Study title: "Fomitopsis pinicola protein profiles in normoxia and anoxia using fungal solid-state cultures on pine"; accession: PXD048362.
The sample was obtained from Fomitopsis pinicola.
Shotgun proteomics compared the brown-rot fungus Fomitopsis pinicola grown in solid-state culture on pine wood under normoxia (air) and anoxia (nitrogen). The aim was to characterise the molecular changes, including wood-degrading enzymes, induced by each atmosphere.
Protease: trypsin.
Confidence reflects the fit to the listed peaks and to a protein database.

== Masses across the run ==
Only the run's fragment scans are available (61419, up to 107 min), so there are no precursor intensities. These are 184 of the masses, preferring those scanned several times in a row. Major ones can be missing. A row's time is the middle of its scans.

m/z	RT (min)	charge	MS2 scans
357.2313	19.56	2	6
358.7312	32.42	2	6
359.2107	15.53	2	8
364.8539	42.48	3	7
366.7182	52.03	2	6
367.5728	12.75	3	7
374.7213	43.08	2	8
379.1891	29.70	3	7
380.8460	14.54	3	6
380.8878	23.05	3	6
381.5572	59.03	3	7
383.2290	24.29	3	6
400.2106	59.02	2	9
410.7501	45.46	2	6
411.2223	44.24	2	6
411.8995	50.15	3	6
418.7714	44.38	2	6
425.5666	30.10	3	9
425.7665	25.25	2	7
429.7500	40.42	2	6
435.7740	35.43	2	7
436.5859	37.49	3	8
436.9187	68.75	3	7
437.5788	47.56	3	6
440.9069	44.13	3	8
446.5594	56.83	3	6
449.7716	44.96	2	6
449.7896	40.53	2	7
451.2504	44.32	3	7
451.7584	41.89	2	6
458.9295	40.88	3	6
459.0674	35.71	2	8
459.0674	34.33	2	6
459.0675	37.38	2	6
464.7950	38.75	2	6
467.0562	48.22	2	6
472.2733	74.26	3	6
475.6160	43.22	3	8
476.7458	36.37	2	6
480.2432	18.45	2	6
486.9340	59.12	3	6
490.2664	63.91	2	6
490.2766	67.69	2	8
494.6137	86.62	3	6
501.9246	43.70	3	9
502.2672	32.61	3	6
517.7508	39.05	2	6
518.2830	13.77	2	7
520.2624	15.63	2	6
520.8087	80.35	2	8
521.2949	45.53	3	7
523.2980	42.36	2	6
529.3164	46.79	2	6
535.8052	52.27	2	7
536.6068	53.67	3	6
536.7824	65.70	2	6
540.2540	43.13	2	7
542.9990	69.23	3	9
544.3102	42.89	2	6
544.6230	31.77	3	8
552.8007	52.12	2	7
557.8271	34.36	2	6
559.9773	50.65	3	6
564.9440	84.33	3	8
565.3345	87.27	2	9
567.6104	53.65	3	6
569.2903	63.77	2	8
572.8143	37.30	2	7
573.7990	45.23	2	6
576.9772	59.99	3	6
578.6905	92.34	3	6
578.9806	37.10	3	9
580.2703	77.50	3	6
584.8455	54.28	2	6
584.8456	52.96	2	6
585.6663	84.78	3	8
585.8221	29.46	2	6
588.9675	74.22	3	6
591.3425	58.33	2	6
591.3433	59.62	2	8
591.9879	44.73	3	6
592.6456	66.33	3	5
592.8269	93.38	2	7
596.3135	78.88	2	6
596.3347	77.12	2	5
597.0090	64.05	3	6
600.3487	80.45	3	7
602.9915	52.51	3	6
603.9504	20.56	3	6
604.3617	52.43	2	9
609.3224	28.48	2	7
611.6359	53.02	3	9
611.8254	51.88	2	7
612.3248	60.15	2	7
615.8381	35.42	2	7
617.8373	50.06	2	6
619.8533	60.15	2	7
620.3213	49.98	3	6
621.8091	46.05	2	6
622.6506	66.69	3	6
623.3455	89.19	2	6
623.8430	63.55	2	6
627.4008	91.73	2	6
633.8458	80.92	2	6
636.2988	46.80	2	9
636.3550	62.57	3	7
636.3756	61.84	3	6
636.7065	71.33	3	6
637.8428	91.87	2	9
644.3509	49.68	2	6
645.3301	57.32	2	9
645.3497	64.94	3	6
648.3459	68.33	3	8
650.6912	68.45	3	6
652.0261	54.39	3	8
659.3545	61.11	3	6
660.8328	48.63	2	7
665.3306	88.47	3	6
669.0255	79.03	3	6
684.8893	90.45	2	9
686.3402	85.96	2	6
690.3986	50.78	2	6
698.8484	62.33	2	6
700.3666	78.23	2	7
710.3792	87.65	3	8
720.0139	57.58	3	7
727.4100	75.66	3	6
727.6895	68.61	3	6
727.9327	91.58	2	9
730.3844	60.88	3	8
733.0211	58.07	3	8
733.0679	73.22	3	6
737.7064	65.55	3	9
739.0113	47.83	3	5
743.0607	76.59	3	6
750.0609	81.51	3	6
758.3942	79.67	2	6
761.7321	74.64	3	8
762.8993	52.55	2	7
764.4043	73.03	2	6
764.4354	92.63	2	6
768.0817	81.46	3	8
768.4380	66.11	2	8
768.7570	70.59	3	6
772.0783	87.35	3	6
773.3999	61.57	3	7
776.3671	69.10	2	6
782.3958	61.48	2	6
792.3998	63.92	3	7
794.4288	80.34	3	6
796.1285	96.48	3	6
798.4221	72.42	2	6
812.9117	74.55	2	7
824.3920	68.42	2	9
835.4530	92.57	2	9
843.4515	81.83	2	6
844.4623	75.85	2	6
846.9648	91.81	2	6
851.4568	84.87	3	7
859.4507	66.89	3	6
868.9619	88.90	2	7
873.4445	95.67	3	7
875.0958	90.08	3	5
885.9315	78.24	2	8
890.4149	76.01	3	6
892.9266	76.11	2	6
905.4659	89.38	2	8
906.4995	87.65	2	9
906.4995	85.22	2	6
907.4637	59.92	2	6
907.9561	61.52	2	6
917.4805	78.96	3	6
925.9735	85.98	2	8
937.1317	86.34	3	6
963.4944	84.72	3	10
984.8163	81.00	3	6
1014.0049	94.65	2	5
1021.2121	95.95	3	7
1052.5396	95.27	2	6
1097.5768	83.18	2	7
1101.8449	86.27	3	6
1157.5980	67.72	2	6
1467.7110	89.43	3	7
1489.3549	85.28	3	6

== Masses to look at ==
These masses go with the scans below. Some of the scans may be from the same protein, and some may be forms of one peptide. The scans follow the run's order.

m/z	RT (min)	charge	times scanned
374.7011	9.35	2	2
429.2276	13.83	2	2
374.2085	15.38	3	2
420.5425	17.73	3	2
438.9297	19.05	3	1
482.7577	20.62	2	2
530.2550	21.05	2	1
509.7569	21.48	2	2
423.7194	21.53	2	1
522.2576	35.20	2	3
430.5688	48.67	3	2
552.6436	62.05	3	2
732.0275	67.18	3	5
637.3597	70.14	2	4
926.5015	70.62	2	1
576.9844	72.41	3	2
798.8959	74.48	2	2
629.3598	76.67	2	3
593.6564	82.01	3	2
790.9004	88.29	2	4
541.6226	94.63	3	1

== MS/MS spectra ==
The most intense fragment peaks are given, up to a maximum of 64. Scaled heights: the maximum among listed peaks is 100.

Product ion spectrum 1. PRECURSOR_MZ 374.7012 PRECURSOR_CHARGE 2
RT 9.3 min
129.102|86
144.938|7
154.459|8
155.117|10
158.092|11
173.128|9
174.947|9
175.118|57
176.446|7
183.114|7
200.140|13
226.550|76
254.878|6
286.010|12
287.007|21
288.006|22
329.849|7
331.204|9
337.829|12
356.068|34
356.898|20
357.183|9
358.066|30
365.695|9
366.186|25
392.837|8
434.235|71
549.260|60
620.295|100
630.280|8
Best hit: KADGTTR
ID confidence: 85%
Not ruled out: none of these 15%
What each peak is: 620.295: y6 | 434.235: y4 | 549.260: y5 | 175.118: y1 | 366.186: precursor-NH3++ | 200.140: b2 | 158.092: y1-NH3 | 365.695: precursor-H2O++ | 183.114: b2-NH3

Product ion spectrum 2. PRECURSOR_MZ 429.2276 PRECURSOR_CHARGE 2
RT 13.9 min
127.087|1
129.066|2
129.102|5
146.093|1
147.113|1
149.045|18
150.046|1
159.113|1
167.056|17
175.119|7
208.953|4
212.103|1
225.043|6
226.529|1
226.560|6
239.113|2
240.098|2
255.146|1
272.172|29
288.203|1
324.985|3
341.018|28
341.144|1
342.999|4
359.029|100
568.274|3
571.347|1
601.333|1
Best hit: QQTIDPR
ID confidence: 65%
Not ruled out: none of these 35%
What each peak is: 272.172: y2 | 175.119: y1 | 568.274: b5-H2O | 240.098: b2-NH3 | 239.113: b2-H2O | 341.144: b3-NH3 | 601.333: y5 | 255.146: y2-NH3

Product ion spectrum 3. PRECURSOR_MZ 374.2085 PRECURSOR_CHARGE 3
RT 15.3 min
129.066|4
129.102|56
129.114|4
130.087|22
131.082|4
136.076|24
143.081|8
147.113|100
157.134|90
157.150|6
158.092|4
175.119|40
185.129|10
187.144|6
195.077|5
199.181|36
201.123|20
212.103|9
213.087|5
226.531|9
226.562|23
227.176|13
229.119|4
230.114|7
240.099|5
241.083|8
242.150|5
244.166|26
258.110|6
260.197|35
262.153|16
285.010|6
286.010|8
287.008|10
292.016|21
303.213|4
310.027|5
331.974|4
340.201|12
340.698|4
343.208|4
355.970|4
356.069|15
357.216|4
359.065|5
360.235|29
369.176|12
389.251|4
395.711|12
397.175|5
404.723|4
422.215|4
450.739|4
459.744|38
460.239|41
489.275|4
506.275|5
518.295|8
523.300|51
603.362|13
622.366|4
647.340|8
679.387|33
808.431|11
Best hit: AIQEGVYGKR
ID confidence: 99%
Not ruled out: none
What each peak is: 157.134: a2 | 523.300: y4 | 460.239: y8-NH3++ | 175.119: y1 | 459.744: y8-H2O++ | 679.387: y6 | 360.235: y3 | 136.076: imm(Y) | 262.153: y4++ | 395.711: y7-H2O++ | 340.201: y6++ | 808.431: y7 | 185.129: b2 | 230.114: QE-CO internal | 258.110: QE internal | 506.275: y4-NH3 | 242.150: IQ internal | 240.099: QE-H2O internal | 129.114: imm(R) | 158.092: y1-NH3 | 622.366: y5 | 303.213: y2 | 343.208: y3-NH3 | 404.723: y7++

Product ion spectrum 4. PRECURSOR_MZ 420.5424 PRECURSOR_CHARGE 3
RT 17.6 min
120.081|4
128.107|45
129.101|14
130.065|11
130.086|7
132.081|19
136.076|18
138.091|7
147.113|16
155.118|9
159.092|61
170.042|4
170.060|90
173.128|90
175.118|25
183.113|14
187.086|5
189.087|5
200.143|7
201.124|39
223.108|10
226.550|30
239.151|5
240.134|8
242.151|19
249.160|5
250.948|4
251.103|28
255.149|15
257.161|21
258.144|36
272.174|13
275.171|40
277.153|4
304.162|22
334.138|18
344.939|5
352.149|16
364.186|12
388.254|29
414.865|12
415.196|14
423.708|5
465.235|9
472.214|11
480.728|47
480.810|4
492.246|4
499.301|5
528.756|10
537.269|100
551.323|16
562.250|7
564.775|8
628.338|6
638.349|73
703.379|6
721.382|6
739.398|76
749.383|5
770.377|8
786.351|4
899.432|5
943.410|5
Best hit: WLNQREEER
ID confidence: 99%
Not ruled out: none
What each peak is: 537.269: y8++ | 159.092: imm(W) | 480.728: y7++ | 175.118: y1 | 304.162: y2 | 415.196: y3-H2O | 272.174: a2 | 414.865: precursor-NH3+++ | 472.214: y7-NH3++ | 528.756: y8-NH3++ | 562.250: y4 | 423.708: y6++ | 943.410: y7-NH3

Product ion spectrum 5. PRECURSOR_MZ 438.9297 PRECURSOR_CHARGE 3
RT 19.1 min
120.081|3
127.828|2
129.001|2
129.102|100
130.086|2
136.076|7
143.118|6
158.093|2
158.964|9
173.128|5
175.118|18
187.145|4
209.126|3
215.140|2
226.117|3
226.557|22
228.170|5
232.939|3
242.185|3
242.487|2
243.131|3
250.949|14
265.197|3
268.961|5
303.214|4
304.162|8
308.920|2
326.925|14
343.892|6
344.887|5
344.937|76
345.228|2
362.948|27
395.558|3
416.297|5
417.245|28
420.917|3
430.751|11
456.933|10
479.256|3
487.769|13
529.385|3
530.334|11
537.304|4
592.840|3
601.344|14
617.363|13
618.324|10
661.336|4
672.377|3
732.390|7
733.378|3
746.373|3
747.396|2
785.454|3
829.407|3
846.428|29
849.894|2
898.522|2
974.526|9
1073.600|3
Best hit: IKVKNDSLIER
ID confidence: 99%
Not ruled out: none
What each peak is: 846.428: y7 | 417.245: y3 | 175.118: y1 | 601.344: y10++ | 487.769: y8++ | 617.363: y5 | 530.334: y4 | 974.526: y8 | 304.162: y2 | 732.390: y6 | 537.304: y9++ | 785.454: b7 | 1073.600: y9 | 479.256: y8-NH3++ | 829.407: y7-NH3 | 592.840: y10-NH3++ | 209.126: y3++ | 242.185: b2 | 898.522: b8 | 158.093: y1-NH3

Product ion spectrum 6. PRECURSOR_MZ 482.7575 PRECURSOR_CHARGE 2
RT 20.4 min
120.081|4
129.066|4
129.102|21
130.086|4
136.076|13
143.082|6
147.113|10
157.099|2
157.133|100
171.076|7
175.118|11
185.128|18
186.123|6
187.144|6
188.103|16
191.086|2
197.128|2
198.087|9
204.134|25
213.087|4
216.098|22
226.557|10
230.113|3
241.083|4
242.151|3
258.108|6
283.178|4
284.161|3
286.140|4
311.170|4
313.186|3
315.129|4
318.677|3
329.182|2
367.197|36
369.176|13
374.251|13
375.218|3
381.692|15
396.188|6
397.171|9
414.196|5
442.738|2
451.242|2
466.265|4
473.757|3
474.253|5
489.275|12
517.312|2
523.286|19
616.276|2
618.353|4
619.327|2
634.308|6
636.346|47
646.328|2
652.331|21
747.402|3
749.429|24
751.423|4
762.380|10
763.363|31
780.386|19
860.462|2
Against scan 3, the neutral mass is about 156.10 Da lighter. The peaks in common include scan 3's b2. Moved by the same mass: scan 3's y2 to 147.113 (y1 here), y3 to 204.134 (y2 here), y4 to 367.197 (y3 here), y5 to 466.265 (y4 here), y6 to 523.286 (y5 here).
Best hit: AIQEGVYGK
ID confidence: 99%
Not ruled out: none
What each peak is: 157.133: a2 | 367.197: y3 | 763.363: y7-NH3 | 204.134: y2 | 129.102: y1-H2O | 652.331: y6 | 780.386: y7 | 523.286: y5 | 185.128: b2 | 381.692: y7-H2O++ | 136.076: imm(Y) | 762.380: y7-H2O | 147.113: y1 | 258.108: QE internal | 186.123: y2-H2O | 414.196: QEGV internal | 286.140: EGV internal | 130.086: y1-NH3 | 466.265: y4 | 315.129: QEG internal | 313.186: b3 | 242.151: IQ internal | 473.757: precursor-H2O++ | 230.113: QE-CO internal | 157.099: GV internal

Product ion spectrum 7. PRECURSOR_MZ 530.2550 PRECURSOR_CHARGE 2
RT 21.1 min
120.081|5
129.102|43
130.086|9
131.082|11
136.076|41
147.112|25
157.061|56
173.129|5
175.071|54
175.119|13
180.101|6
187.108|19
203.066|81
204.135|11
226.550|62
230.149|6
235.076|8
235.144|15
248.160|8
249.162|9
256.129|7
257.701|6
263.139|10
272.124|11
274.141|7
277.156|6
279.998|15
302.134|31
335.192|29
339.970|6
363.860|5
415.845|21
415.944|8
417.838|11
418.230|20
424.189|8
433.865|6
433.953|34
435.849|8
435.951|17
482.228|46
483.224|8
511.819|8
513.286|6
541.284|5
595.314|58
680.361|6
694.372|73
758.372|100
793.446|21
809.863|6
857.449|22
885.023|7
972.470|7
Best hit: SDVYIM[+15.9949]STK
ID confidence: 99%
Not ruled out: none
What each peak is: 758.372: y6 | 203.066: b2 | 694.372: y6-CH4SO | 595.314: y5 | 175.071: a2 | 482.228: y4 | 129.102: y1-H2O | 136.076: imm(Y) | 302.134: b3 | 335.192: y3 | 147.112: y1 | 857.449: y7 | 793.446: y7-CH4SO | 418.230: y4-CH4SO | 235.144: VY-CO internal | 263.139: VY internal | 249.162: YI-CO internal | 130.086: y1-NH3 | 248.160: y2 | 424.189: YIM[+15.9949] internal | 235.076: M[+15.9949]S internal | 972.470: y8 | 274.141: a3 | 230.149: y2-H2O | 277.156: YI internal

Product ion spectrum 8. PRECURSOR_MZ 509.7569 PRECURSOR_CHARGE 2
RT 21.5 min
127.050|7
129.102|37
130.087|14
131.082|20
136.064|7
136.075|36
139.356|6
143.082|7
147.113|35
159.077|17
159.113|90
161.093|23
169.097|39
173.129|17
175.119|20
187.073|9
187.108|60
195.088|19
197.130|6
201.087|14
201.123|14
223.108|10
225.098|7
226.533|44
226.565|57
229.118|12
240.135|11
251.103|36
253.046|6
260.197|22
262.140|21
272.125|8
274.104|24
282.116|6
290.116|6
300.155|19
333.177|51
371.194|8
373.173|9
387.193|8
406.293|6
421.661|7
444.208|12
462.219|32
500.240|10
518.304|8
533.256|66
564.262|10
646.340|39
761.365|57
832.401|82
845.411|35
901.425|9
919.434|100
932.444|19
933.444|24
Best hit: VSADIAEADK
ID confidence: 99%
Not ruled out: none
What each peak is: 919.434: y9 | 159.113: a2 | 832.401: y8 | 533.256: y5 | 187.108: b2 | 761.365: y7 | 333.177: y3 | 169.097: b2-H2O | 646.340: y6 | 129.102: y1-H2O | 147.113: y1 | 462.219: y4 | 274.104: SAD internal | 262.140: y2 | 131.082: SA-CO internal | 300.155: ADI internal | 159.077: SA internal | 201.123: DI-CO internal | 130.087: y1-NH3 | 201.087: AE internal | 444.208: y4-H2O | 229.118: DI internal | 240.135: b3-H2O | 187.073: AD internal | 373.173: b4 | 901.425: y9-H2O | 272.125: AEA internal | 371.194: ADIA internal

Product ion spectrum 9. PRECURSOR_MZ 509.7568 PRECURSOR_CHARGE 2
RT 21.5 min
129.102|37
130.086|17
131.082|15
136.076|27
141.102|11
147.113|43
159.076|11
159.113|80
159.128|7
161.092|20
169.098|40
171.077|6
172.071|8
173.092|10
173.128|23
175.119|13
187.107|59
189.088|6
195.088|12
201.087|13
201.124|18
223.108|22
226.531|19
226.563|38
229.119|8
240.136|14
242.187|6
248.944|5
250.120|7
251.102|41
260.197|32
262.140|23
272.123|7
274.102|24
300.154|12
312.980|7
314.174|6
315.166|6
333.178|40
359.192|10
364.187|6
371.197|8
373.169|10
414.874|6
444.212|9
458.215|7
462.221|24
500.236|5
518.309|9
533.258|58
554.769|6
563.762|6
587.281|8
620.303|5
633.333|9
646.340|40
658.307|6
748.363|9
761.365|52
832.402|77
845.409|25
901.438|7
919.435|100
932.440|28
Same precursor as scan 8 and at about the same time. Shared peaks include that scan's y2, y3, y4, y5, y6, y7, y8 and y9.
Best hit: VSADIAEADK
ID confidence: 99%
Not ruled out: none
What each peak is: 919.435: y9 | 159.113: a2 | 832.402: y8 | 187.107: b2 | 533.258: y5 | 761.365: y7 | 147.113: y1 | 646.340: y6 | 333.178: y3 | 169.098: b2-H2O | 129.102: y1-H2O | 274.102: SAD internal | 462.221: y4 | 262.140: y2 | 201.124: DI-CO internal | 130.086: y1-NH3 | 131.082: SA-CO internal | 240.136: b3-H2O | 201.087: AE internal | 300.154: ADI internal | 159.076: SA internal | 173.092: AE-CO internal | 373.169: b4 | 444.212: y4-H2O | 229.119: DI internal | 272.123: AEA internal | 901.438: y9-H2O | 315.166: y3-H2O

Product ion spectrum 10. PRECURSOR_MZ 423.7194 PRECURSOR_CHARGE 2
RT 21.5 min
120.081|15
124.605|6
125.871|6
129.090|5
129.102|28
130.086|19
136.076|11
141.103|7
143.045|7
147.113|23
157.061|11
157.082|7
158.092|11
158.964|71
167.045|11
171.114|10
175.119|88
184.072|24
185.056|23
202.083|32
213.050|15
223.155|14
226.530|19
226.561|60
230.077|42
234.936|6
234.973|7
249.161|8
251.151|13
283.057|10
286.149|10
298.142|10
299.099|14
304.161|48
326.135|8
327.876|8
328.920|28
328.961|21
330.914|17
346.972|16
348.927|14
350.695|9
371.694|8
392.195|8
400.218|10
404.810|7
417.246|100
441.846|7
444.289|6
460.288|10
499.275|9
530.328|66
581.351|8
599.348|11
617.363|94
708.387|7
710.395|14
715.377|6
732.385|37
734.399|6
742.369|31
Compared with scan 5, the neutral mass is about 468.34 Da lighter. The peaks in common include that scan's y1, y2, y3, y4, y5 and y6.
Best hit: NDSLIER
ID confidence: 99%
Not ruled out: none
What each peak is: 417.246: y3 | 617.363: y5 | 175.119: y1 | 530.328: y4 | 304.161: y2 | 230.077: b2 | 732.385: y6 | 202.083: a2 | 213.050: b2-NH3 | 299.099: b3-H2O | 158.092: y1-NH3 | 599.348: y5-H2O | 286.149: y2-H2O | 400.218: y3-NH3

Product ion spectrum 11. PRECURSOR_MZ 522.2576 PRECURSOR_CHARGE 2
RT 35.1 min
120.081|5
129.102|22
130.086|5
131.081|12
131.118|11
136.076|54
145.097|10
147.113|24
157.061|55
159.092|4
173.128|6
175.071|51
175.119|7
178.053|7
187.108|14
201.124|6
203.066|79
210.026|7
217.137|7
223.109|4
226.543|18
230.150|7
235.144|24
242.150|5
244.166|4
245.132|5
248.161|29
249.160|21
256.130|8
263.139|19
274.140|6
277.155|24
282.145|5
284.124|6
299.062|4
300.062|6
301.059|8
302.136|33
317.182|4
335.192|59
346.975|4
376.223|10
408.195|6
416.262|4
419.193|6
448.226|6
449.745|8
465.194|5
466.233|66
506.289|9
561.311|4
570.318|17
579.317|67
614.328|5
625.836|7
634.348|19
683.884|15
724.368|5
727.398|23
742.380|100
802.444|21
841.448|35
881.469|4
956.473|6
Relative to scan 7, the neutral mass is about 15.99 Da lighter. The peaks in common include scan 7's b2, b3, y1, y2 and y3. Moved by the same mass: that scan's y4 to 466.233, y5 to 579.317, y6 to 742.380, y7 to 841.448, y8 to 956.473.
Best hit: SDVYIMSTK
ID confidence: 99%
Not ruled out: none
What each peak is: 742.380: y6 | 203.066: b2 | 579.317: y5 | 466.233: y4 | 335.192: y3 | 136.076: imm(Y) | 175.071: a2 | 841.448: y7 | 302.136: b3 | 248.161: y2 | 277.155: YI internal | 235.144: VY-CO internal | 147.113: y1 | 129.102: y1-H2O | 249.160: YI-CO internal | 263.139: VY internal | 376.223: VYI internal | 230.150: y2-H2O | 217.137: IM-CO internal | 408.195: YIM internal | 274.140: a3 | 284.124: b3-H2O | 448.226: y4-H2O | 956.473: y8 | 130.086: y1-NH3 | 465.194: b4 | 245.132: IM internal | 724.368: y6-H2O | 317.182: y3-H2O | 561.311: y5-H2O

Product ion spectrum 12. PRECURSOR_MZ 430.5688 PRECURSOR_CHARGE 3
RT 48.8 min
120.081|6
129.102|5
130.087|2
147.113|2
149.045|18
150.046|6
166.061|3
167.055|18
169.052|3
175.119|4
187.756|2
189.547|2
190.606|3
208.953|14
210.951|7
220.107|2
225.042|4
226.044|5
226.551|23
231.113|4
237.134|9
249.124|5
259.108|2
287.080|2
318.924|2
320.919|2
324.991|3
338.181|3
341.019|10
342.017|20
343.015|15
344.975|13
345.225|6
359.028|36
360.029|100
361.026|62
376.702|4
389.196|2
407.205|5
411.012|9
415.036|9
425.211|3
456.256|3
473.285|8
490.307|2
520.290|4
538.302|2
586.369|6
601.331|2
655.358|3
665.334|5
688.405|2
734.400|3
Best hit: VHTSLPTFM[+15.9949]LK
ID confidence: 90%
Not ruled out: none
What each peak is: 237.134: b2 | 120.081: imm(F) | 129.102: y1-H2O | 407.205: b4-H2O | 376.702: y6++ | 520.290: b5-H2O | 425.211: b4 | 655.358: y5 | 734.400: y6-H2O | 338.181: b3 | 130.087: y1-NH3 | 538.302: b5 | 688.405: y6-CH4SO | 147.113: y1

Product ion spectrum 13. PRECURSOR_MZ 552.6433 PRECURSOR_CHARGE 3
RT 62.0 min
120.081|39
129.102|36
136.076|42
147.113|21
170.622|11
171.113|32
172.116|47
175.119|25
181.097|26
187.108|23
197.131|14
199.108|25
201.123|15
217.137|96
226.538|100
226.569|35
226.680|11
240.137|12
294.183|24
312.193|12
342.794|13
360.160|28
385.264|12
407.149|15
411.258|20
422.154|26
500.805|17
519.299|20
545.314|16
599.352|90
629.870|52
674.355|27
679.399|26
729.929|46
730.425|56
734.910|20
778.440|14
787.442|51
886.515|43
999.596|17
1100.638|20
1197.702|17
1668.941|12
Best hit: MLDVPTLVIEKQNR
ID confidence: 99%
Not ruled out: none
What each peak is: 217.137: a2 | 599.352: y10++ | 787.442: y6 | 886.515: y7 | 360.160: b3 | 674.355: y5 | 175.119: y1 | 294.183: PTL-H2O internal | 411.258: VPTL internal | 1100.638: y9 | 1197.702: y10 | 999.596: y8 | 545.314: y4 | 312.193: PTL internal

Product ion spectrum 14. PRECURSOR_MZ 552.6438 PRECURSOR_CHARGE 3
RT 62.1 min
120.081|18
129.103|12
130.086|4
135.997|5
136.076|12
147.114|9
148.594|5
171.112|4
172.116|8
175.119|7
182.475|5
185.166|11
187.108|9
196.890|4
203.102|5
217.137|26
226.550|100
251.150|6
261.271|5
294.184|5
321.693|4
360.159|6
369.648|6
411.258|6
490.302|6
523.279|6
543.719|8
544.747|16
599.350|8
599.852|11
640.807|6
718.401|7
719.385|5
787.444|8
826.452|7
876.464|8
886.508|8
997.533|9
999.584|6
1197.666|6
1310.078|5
Same precursor as scan 13 and at about the same time. Shared peaks include that scan's b3, y1, y6, y7, y8 and y10++.
Best hit: MLDVPTLVIEKQNR
ID confidence: 90%
Not ruled out: none
What each peak is: 217.137: a2 | 599.852: y10++ 13C | 599.350: y10++ | 787.444: y6 | 886.508: y7 | 175.119: y1 | 999.584: y8 | 360.159: b3

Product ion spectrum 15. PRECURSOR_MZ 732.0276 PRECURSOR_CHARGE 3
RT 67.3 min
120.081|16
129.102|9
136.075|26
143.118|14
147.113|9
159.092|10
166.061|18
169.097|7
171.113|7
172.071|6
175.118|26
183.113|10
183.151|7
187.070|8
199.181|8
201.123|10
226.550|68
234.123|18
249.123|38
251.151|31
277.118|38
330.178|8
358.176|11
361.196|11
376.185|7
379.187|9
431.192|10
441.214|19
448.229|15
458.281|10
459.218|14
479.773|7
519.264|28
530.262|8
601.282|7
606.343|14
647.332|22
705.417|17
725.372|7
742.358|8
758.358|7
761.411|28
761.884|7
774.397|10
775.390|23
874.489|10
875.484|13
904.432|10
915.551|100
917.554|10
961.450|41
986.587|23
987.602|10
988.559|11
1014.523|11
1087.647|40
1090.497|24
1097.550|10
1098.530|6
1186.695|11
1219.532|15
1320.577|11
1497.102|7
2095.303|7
Best hit: IHPIWNLTEEGEQQASWR
ID confidence: 99%
Not ruled out: none
What each peak is: 961.450: y8 | 251.151: b2 | 519.264: y4 | 761.411: b6 | 175.118: y1 | 1090.497: y9 | 775.390: y6 | 647.332: y5 | 1219.532: y10 | 448.229: y3 | 361.196: y2 | 1320.577: y11 | 904.432: y7 | 874.489: b7 | 159.092: imm(W) | 379.187: y6-H2O++ | 758.358: y6-NH3
Probable second peptide in the scan: EFVTAPIVGTTSLK (2+), giving 147.113: y1 | 277.118: b2 | 376.185: b3 | 606.343: y6 | 705.417: y7 | 915.551: y9 | 986.587: y10

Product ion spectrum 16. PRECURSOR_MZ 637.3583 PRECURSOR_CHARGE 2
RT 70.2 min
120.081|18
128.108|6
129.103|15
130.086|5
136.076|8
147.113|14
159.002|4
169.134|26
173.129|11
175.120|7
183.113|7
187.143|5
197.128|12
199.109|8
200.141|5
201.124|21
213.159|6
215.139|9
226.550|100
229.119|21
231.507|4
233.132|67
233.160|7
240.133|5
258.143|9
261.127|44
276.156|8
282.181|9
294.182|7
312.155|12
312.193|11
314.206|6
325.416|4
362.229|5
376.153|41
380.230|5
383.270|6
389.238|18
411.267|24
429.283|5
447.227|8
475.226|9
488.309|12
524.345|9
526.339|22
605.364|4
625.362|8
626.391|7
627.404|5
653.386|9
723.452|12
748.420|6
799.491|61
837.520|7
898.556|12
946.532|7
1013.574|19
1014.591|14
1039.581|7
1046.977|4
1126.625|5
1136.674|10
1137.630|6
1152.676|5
Best hit: M[+15.9949]LDVPTLVIEK
ID confidence: 99%
Not ruled out: none
What each peak is: 233.132: a2 | 799.491: y7 | 261.127: b2 | 376.153: b3 | 1013.574: y9 | 389.238: y3 | 129.103: y1-H2O | 147.113: y1 | 898.556: y8 | 488.309: y4 | 197.128: b2-CH4SO | 312.155: b3-CH4SO | 312.193: PTL internal | 258.143: y2-H2O | 475.226: b4 | 524.345: PTLVI internal | 653.386: PTLVIE internal | 447.227: a4 | 276.156: y2 | 294.182: PTL-H2O internal | 314.206: TLV internal | 130.086: y1-NH3
Probable second peptide in the scan: VTVLTLELDSPTLPPGKK (3+), giving 201.124: b2 | 429.283: y4 | 627.404: b6 | 837.520: y8 | 1039.581: y10

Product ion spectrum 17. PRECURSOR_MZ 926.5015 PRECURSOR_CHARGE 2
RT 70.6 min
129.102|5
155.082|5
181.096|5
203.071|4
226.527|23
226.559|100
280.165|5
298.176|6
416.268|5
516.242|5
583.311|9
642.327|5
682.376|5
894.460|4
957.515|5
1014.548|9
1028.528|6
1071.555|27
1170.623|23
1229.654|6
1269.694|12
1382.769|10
Best hit: GDPTVLVVGGGQAGLDVAAR
ID confidence: 90%
Not ruled out: none
What each peak is: 1071.555: y12 | 1170.623: y13 | 1269.694: y14 | 1382.769: y15 | 583.311: b6 | 1014.548: y11 | 298.176: PTV internal | 416.268: y4 | 682.376: b7 | 280.165: PTV-H2O internal | 957.515: y10

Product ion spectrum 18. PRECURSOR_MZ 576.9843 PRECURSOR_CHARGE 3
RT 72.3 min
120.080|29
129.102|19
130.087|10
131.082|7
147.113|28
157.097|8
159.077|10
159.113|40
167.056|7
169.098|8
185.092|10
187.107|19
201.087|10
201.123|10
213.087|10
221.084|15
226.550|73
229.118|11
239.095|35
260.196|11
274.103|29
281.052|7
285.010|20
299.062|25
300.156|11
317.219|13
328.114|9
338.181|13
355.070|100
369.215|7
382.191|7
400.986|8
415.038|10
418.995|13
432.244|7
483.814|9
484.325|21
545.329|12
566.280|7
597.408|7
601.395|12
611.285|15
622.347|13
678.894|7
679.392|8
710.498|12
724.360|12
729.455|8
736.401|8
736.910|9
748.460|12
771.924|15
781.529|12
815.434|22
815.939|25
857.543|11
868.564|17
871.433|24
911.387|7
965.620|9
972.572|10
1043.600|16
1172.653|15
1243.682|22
Compared with scan 8, the neutral mass is about 710.43 Da heavier. Shared peaks include scan 8's b2 and y1. Shifted by that mass: scan 8's y2 to 972.572 (y9 here), y3 to 1043.600 (y10 here), y4 to 1172.653 (y11 here), y5 to 1243.682 (y12 here).
Best hit: VSADIAEADKAILDGLK
ID confidence: 99%
Not ruled out: none
What each peak is: 159.113: y3++ | 274.103: SAD internal | 147.113: y1 | 815.939: y16++ 13C | 1243.682: y12 | 815.434: y16++ | 187.107: b2 | 129.102: y1-H2O | 1043.600: y10 | 1172.653: y11 | 771.924: y15++ | 622.347: y12++ | 317.219: y3 | 545.329: y5 | 260.196: y2 | 857.543: y8 | 300.156: ADI internal | 130.087: y1-NH3 | 972.572: y9 | 169.098: b2-H2O | 729.455: y7 | 736.401: y14++ | 679.392: y13++ 13C | 432.244: y4 | 678.894: y13++
Probable second peptide in the scan: SVPSALIPLVR (2+), giving 484.325: y4 | 597.408: y5 | 781.529: y7 | 868.564: y8 | 965.620: y9

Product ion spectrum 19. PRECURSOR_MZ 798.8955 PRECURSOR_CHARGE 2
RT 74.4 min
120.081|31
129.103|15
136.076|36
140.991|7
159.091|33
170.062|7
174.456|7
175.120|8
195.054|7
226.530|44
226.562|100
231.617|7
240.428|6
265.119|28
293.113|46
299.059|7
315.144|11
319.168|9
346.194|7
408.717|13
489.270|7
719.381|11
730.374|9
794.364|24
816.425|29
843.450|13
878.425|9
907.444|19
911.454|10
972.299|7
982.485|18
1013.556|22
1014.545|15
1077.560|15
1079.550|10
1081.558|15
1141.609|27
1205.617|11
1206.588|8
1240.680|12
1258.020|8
Best hit: YEVGAGLLWNAM[+15.9949]TR
ID confidence: 90%
Not ruled out: none
What each peak is: 293.113: b2 | 136.076: imm(Y) | 159.091: imm(W) | 265.119: a2 | 1141.609: y11-CH4SO | 794.364: y6 | 1013.556: y9-CH4SO | 907.444: y7 | 1077.560: y9 | 843.450: y7-CH4SO | 1240.680: y12-CH4SO | 1205.617: y11 | 175.120: y1

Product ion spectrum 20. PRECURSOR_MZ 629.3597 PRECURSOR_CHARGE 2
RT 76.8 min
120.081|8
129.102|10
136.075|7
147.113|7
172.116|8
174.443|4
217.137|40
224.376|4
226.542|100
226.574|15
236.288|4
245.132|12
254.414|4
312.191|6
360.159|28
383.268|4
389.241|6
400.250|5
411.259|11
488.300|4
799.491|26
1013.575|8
Relative to scan 16, this peptide measures about 16.00 Da lighter. Recurring here: scan 16's y1, y3, y4, y7 and y9. Moved by the same mass: scan 16's b2 to 245.132, b3 to 360.159.
Best hit: MLDVPTLVIEK
ID confidence: 99%
Not ruled out: none
What each peak is: 217.137: a2 | 360.159: b3 | 799.491: y7 | 245.132: b2 | 411.259: VPTL internal | 129.102: y1-H2O | 1013.575: y9 | 147.113: y1 | 389.241: y3 | 312.191: PTL internal | 400.250: y7++ | 488.300: y4

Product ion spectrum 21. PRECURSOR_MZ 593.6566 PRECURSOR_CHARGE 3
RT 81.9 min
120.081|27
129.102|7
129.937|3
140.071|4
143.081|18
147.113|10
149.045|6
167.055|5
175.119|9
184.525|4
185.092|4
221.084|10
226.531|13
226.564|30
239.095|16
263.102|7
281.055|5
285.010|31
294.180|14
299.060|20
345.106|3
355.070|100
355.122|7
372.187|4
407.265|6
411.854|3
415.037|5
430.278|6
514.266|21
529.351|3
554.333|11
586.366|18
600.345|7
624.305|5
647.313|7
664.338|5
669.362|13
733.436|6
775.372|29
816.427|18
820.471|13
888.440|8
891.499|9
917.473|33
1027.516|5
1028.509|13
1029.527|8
Best hit: RFLDDQLASFGVAGLR[+14.0157]
ID confidence: 45%
Not ruled out: none of these 55%
What each peak is: 775.372: b6 | 120.081: imm(F) | 586.366: y6 | 820.471: y8 | 1028.509: b9-H2O | 891.499: y9 | 888.440: b7 | 647.313: b5 | 430.278: y4 | 733.436: y7 | 529.351: y5

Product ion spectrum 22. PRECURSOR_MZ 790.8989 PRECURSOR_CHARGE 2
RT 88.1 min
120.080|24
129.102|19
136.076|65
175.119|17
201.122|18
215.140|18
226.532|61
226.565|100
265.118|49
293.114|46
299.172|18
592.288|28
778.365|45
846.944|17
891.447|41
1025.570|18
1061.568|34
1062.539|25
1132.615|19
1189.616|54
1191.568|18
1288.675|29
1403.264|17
Against scan 19, this peptide measures about 15.99 Da lighter. Recurring here: that scan's b2 and y1. Moved by the same mass: that scan's y6 to 778.365, y7 to 891.447, y9 to 1061.568, y11 to 1189.616.
Best hit: YEVGAGLLWNAMTR
ID confidence: 99%
Not ruled out: none
What each peak is: 136.076: imm(Y) | 1189.616: y11 | 265.118: a2 | 293.114: b2 | 778.365: y6 | 891.447: y7 | 1061.568: y9 | 1288.675: y12 | 592.288: y5 | 1132.615: y10 | 299.172: GAGL internal | 175.119: y1

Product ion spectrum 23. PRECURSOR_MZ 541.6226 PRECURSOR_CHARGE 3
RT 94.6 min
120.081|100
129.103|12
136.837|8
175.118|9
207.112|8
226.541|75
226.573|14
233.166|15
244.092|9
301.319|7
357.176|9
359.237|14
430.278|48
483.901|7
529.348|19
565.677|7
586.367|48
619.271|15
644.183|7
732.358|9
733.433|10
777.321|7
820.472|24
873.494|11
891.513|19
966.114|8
Best hit: FLDDQLASFGVAGLR[+14.0157]
ID confidence: 70%
Not ruled out: none of these 30%
What each peak is: 120.081: imm(F) | 430.278: y4 | 586.367: y6 | 820.472: y8 | 529.348: y5 | 891.513: y9 | 233.166: a2 | 619.271: b5 | 359.237: y3 | 873.494: y9-H2O | 733.433: y7 | 244.092: DQ internal | 357.176: DQL internal | 732.358: b6

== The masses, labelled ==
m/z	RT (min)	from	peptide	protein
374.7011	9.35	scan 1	KADGTTR	FAD/NAD-binding domain-containing protein (S8F254)
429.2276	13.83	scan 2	QQTIDPR (uncertain)	Argonaute-like protein (S8ECS4), if the peptide is right
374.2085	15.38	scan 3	AIQEGVYGKR	FAD/NAD-binding domain-containing protein (S8F254)
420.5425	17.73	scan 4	WLNQREEER	FAD/NAD-binding domain-containing protein (S8F254)
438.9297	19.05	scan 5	IKVKNDSLIER	FAD/NAD-binding domain-containing protein (S8F254)
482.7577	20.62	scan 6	AIQEGVYGK	FAD/NAD-binding domain-containing protein (S8F254)
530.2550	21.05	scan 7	SDVYIM[+15.9949]STK	FAD/NAD-binding domain-containing protein (S8F254)
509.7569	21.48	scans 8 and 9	VSADIAEADK	FAD/NAD-binding domain-containing protein (S8F254)
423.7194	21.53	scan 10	NDSLIER	FAD/NAD-binding domain-containing protein (S8F254)
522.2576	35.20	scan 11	SDVYIMSTK	FAD/NAD-binding domain-containing protein (S8F254)
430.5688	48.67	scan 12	VHTSLPTFM[+15.9949]LK	FAD/NAD-binding domain-containing protein (S8F254)
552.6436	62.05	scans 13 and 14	MLDVPTLVIEKQNR	FAD/NAD-binding domain-containing protein (S8F254)
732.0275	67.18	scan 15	IHPIWNLTEEGEQQASWR	FAD/NAD-binding domain-containing protein (S8F254)
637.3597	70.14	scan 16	M[+15.9949]LDVPTLVIEK	FAD/NAD-binding domain-containing protein (S8F254)
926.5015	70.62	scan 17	GDPTVLVVGGGQAGLDVAAR	FAD/NAD-binding domain-containing protein (S8F254)
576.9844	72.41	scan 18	VSADIAEADKAILDGLK	FAD/NAD-binding domain-containing protein (S8F254)
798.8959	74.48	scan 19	YEVGAGLLWNAM[+15.9949]TR	FAD/NAD-binding domain-containing protein (S8F254)
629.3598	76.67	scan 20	MLDVPTLVIEK	FAD/NAD-binding domain-containing protein (S8F254)
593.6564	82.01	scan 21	RFLDDQLASFGVAGLR[+14.0157] (only a guess)	FAD/NAD-binding domain-containing protein (S8F254), if the peptide is right
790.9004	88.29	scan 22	YEVGAGLLWNAMTR	FAD/NAD-binding domain-containing protein (S8F254)
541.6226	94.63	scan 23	FLDDQLASFGVAGLR[+14.0157] (uncertain)	FAD/NAD-binding domain-containing protein (S8F254), if the peptide is right

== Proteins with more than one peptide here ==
- Scans 1, 3, 4, 5, 6, 7, 8, 9, 10, 11, 12, 13, 14, 15, 16, 17, 18, 19, 20 and 22: 15 peptides of FAD/NAD-binding domain-containing protein (FOMPIDRAFT_143501, S8F254, Fomitopsis schrenkii). These scans cover residues 209-217, 222-241, 244-257, 336-342, 421-429, 453-463, 469-485, 491-504, 523-533, 579-596 and 626-635 of its 638 residues. Scans 21 and 23 may belong here too.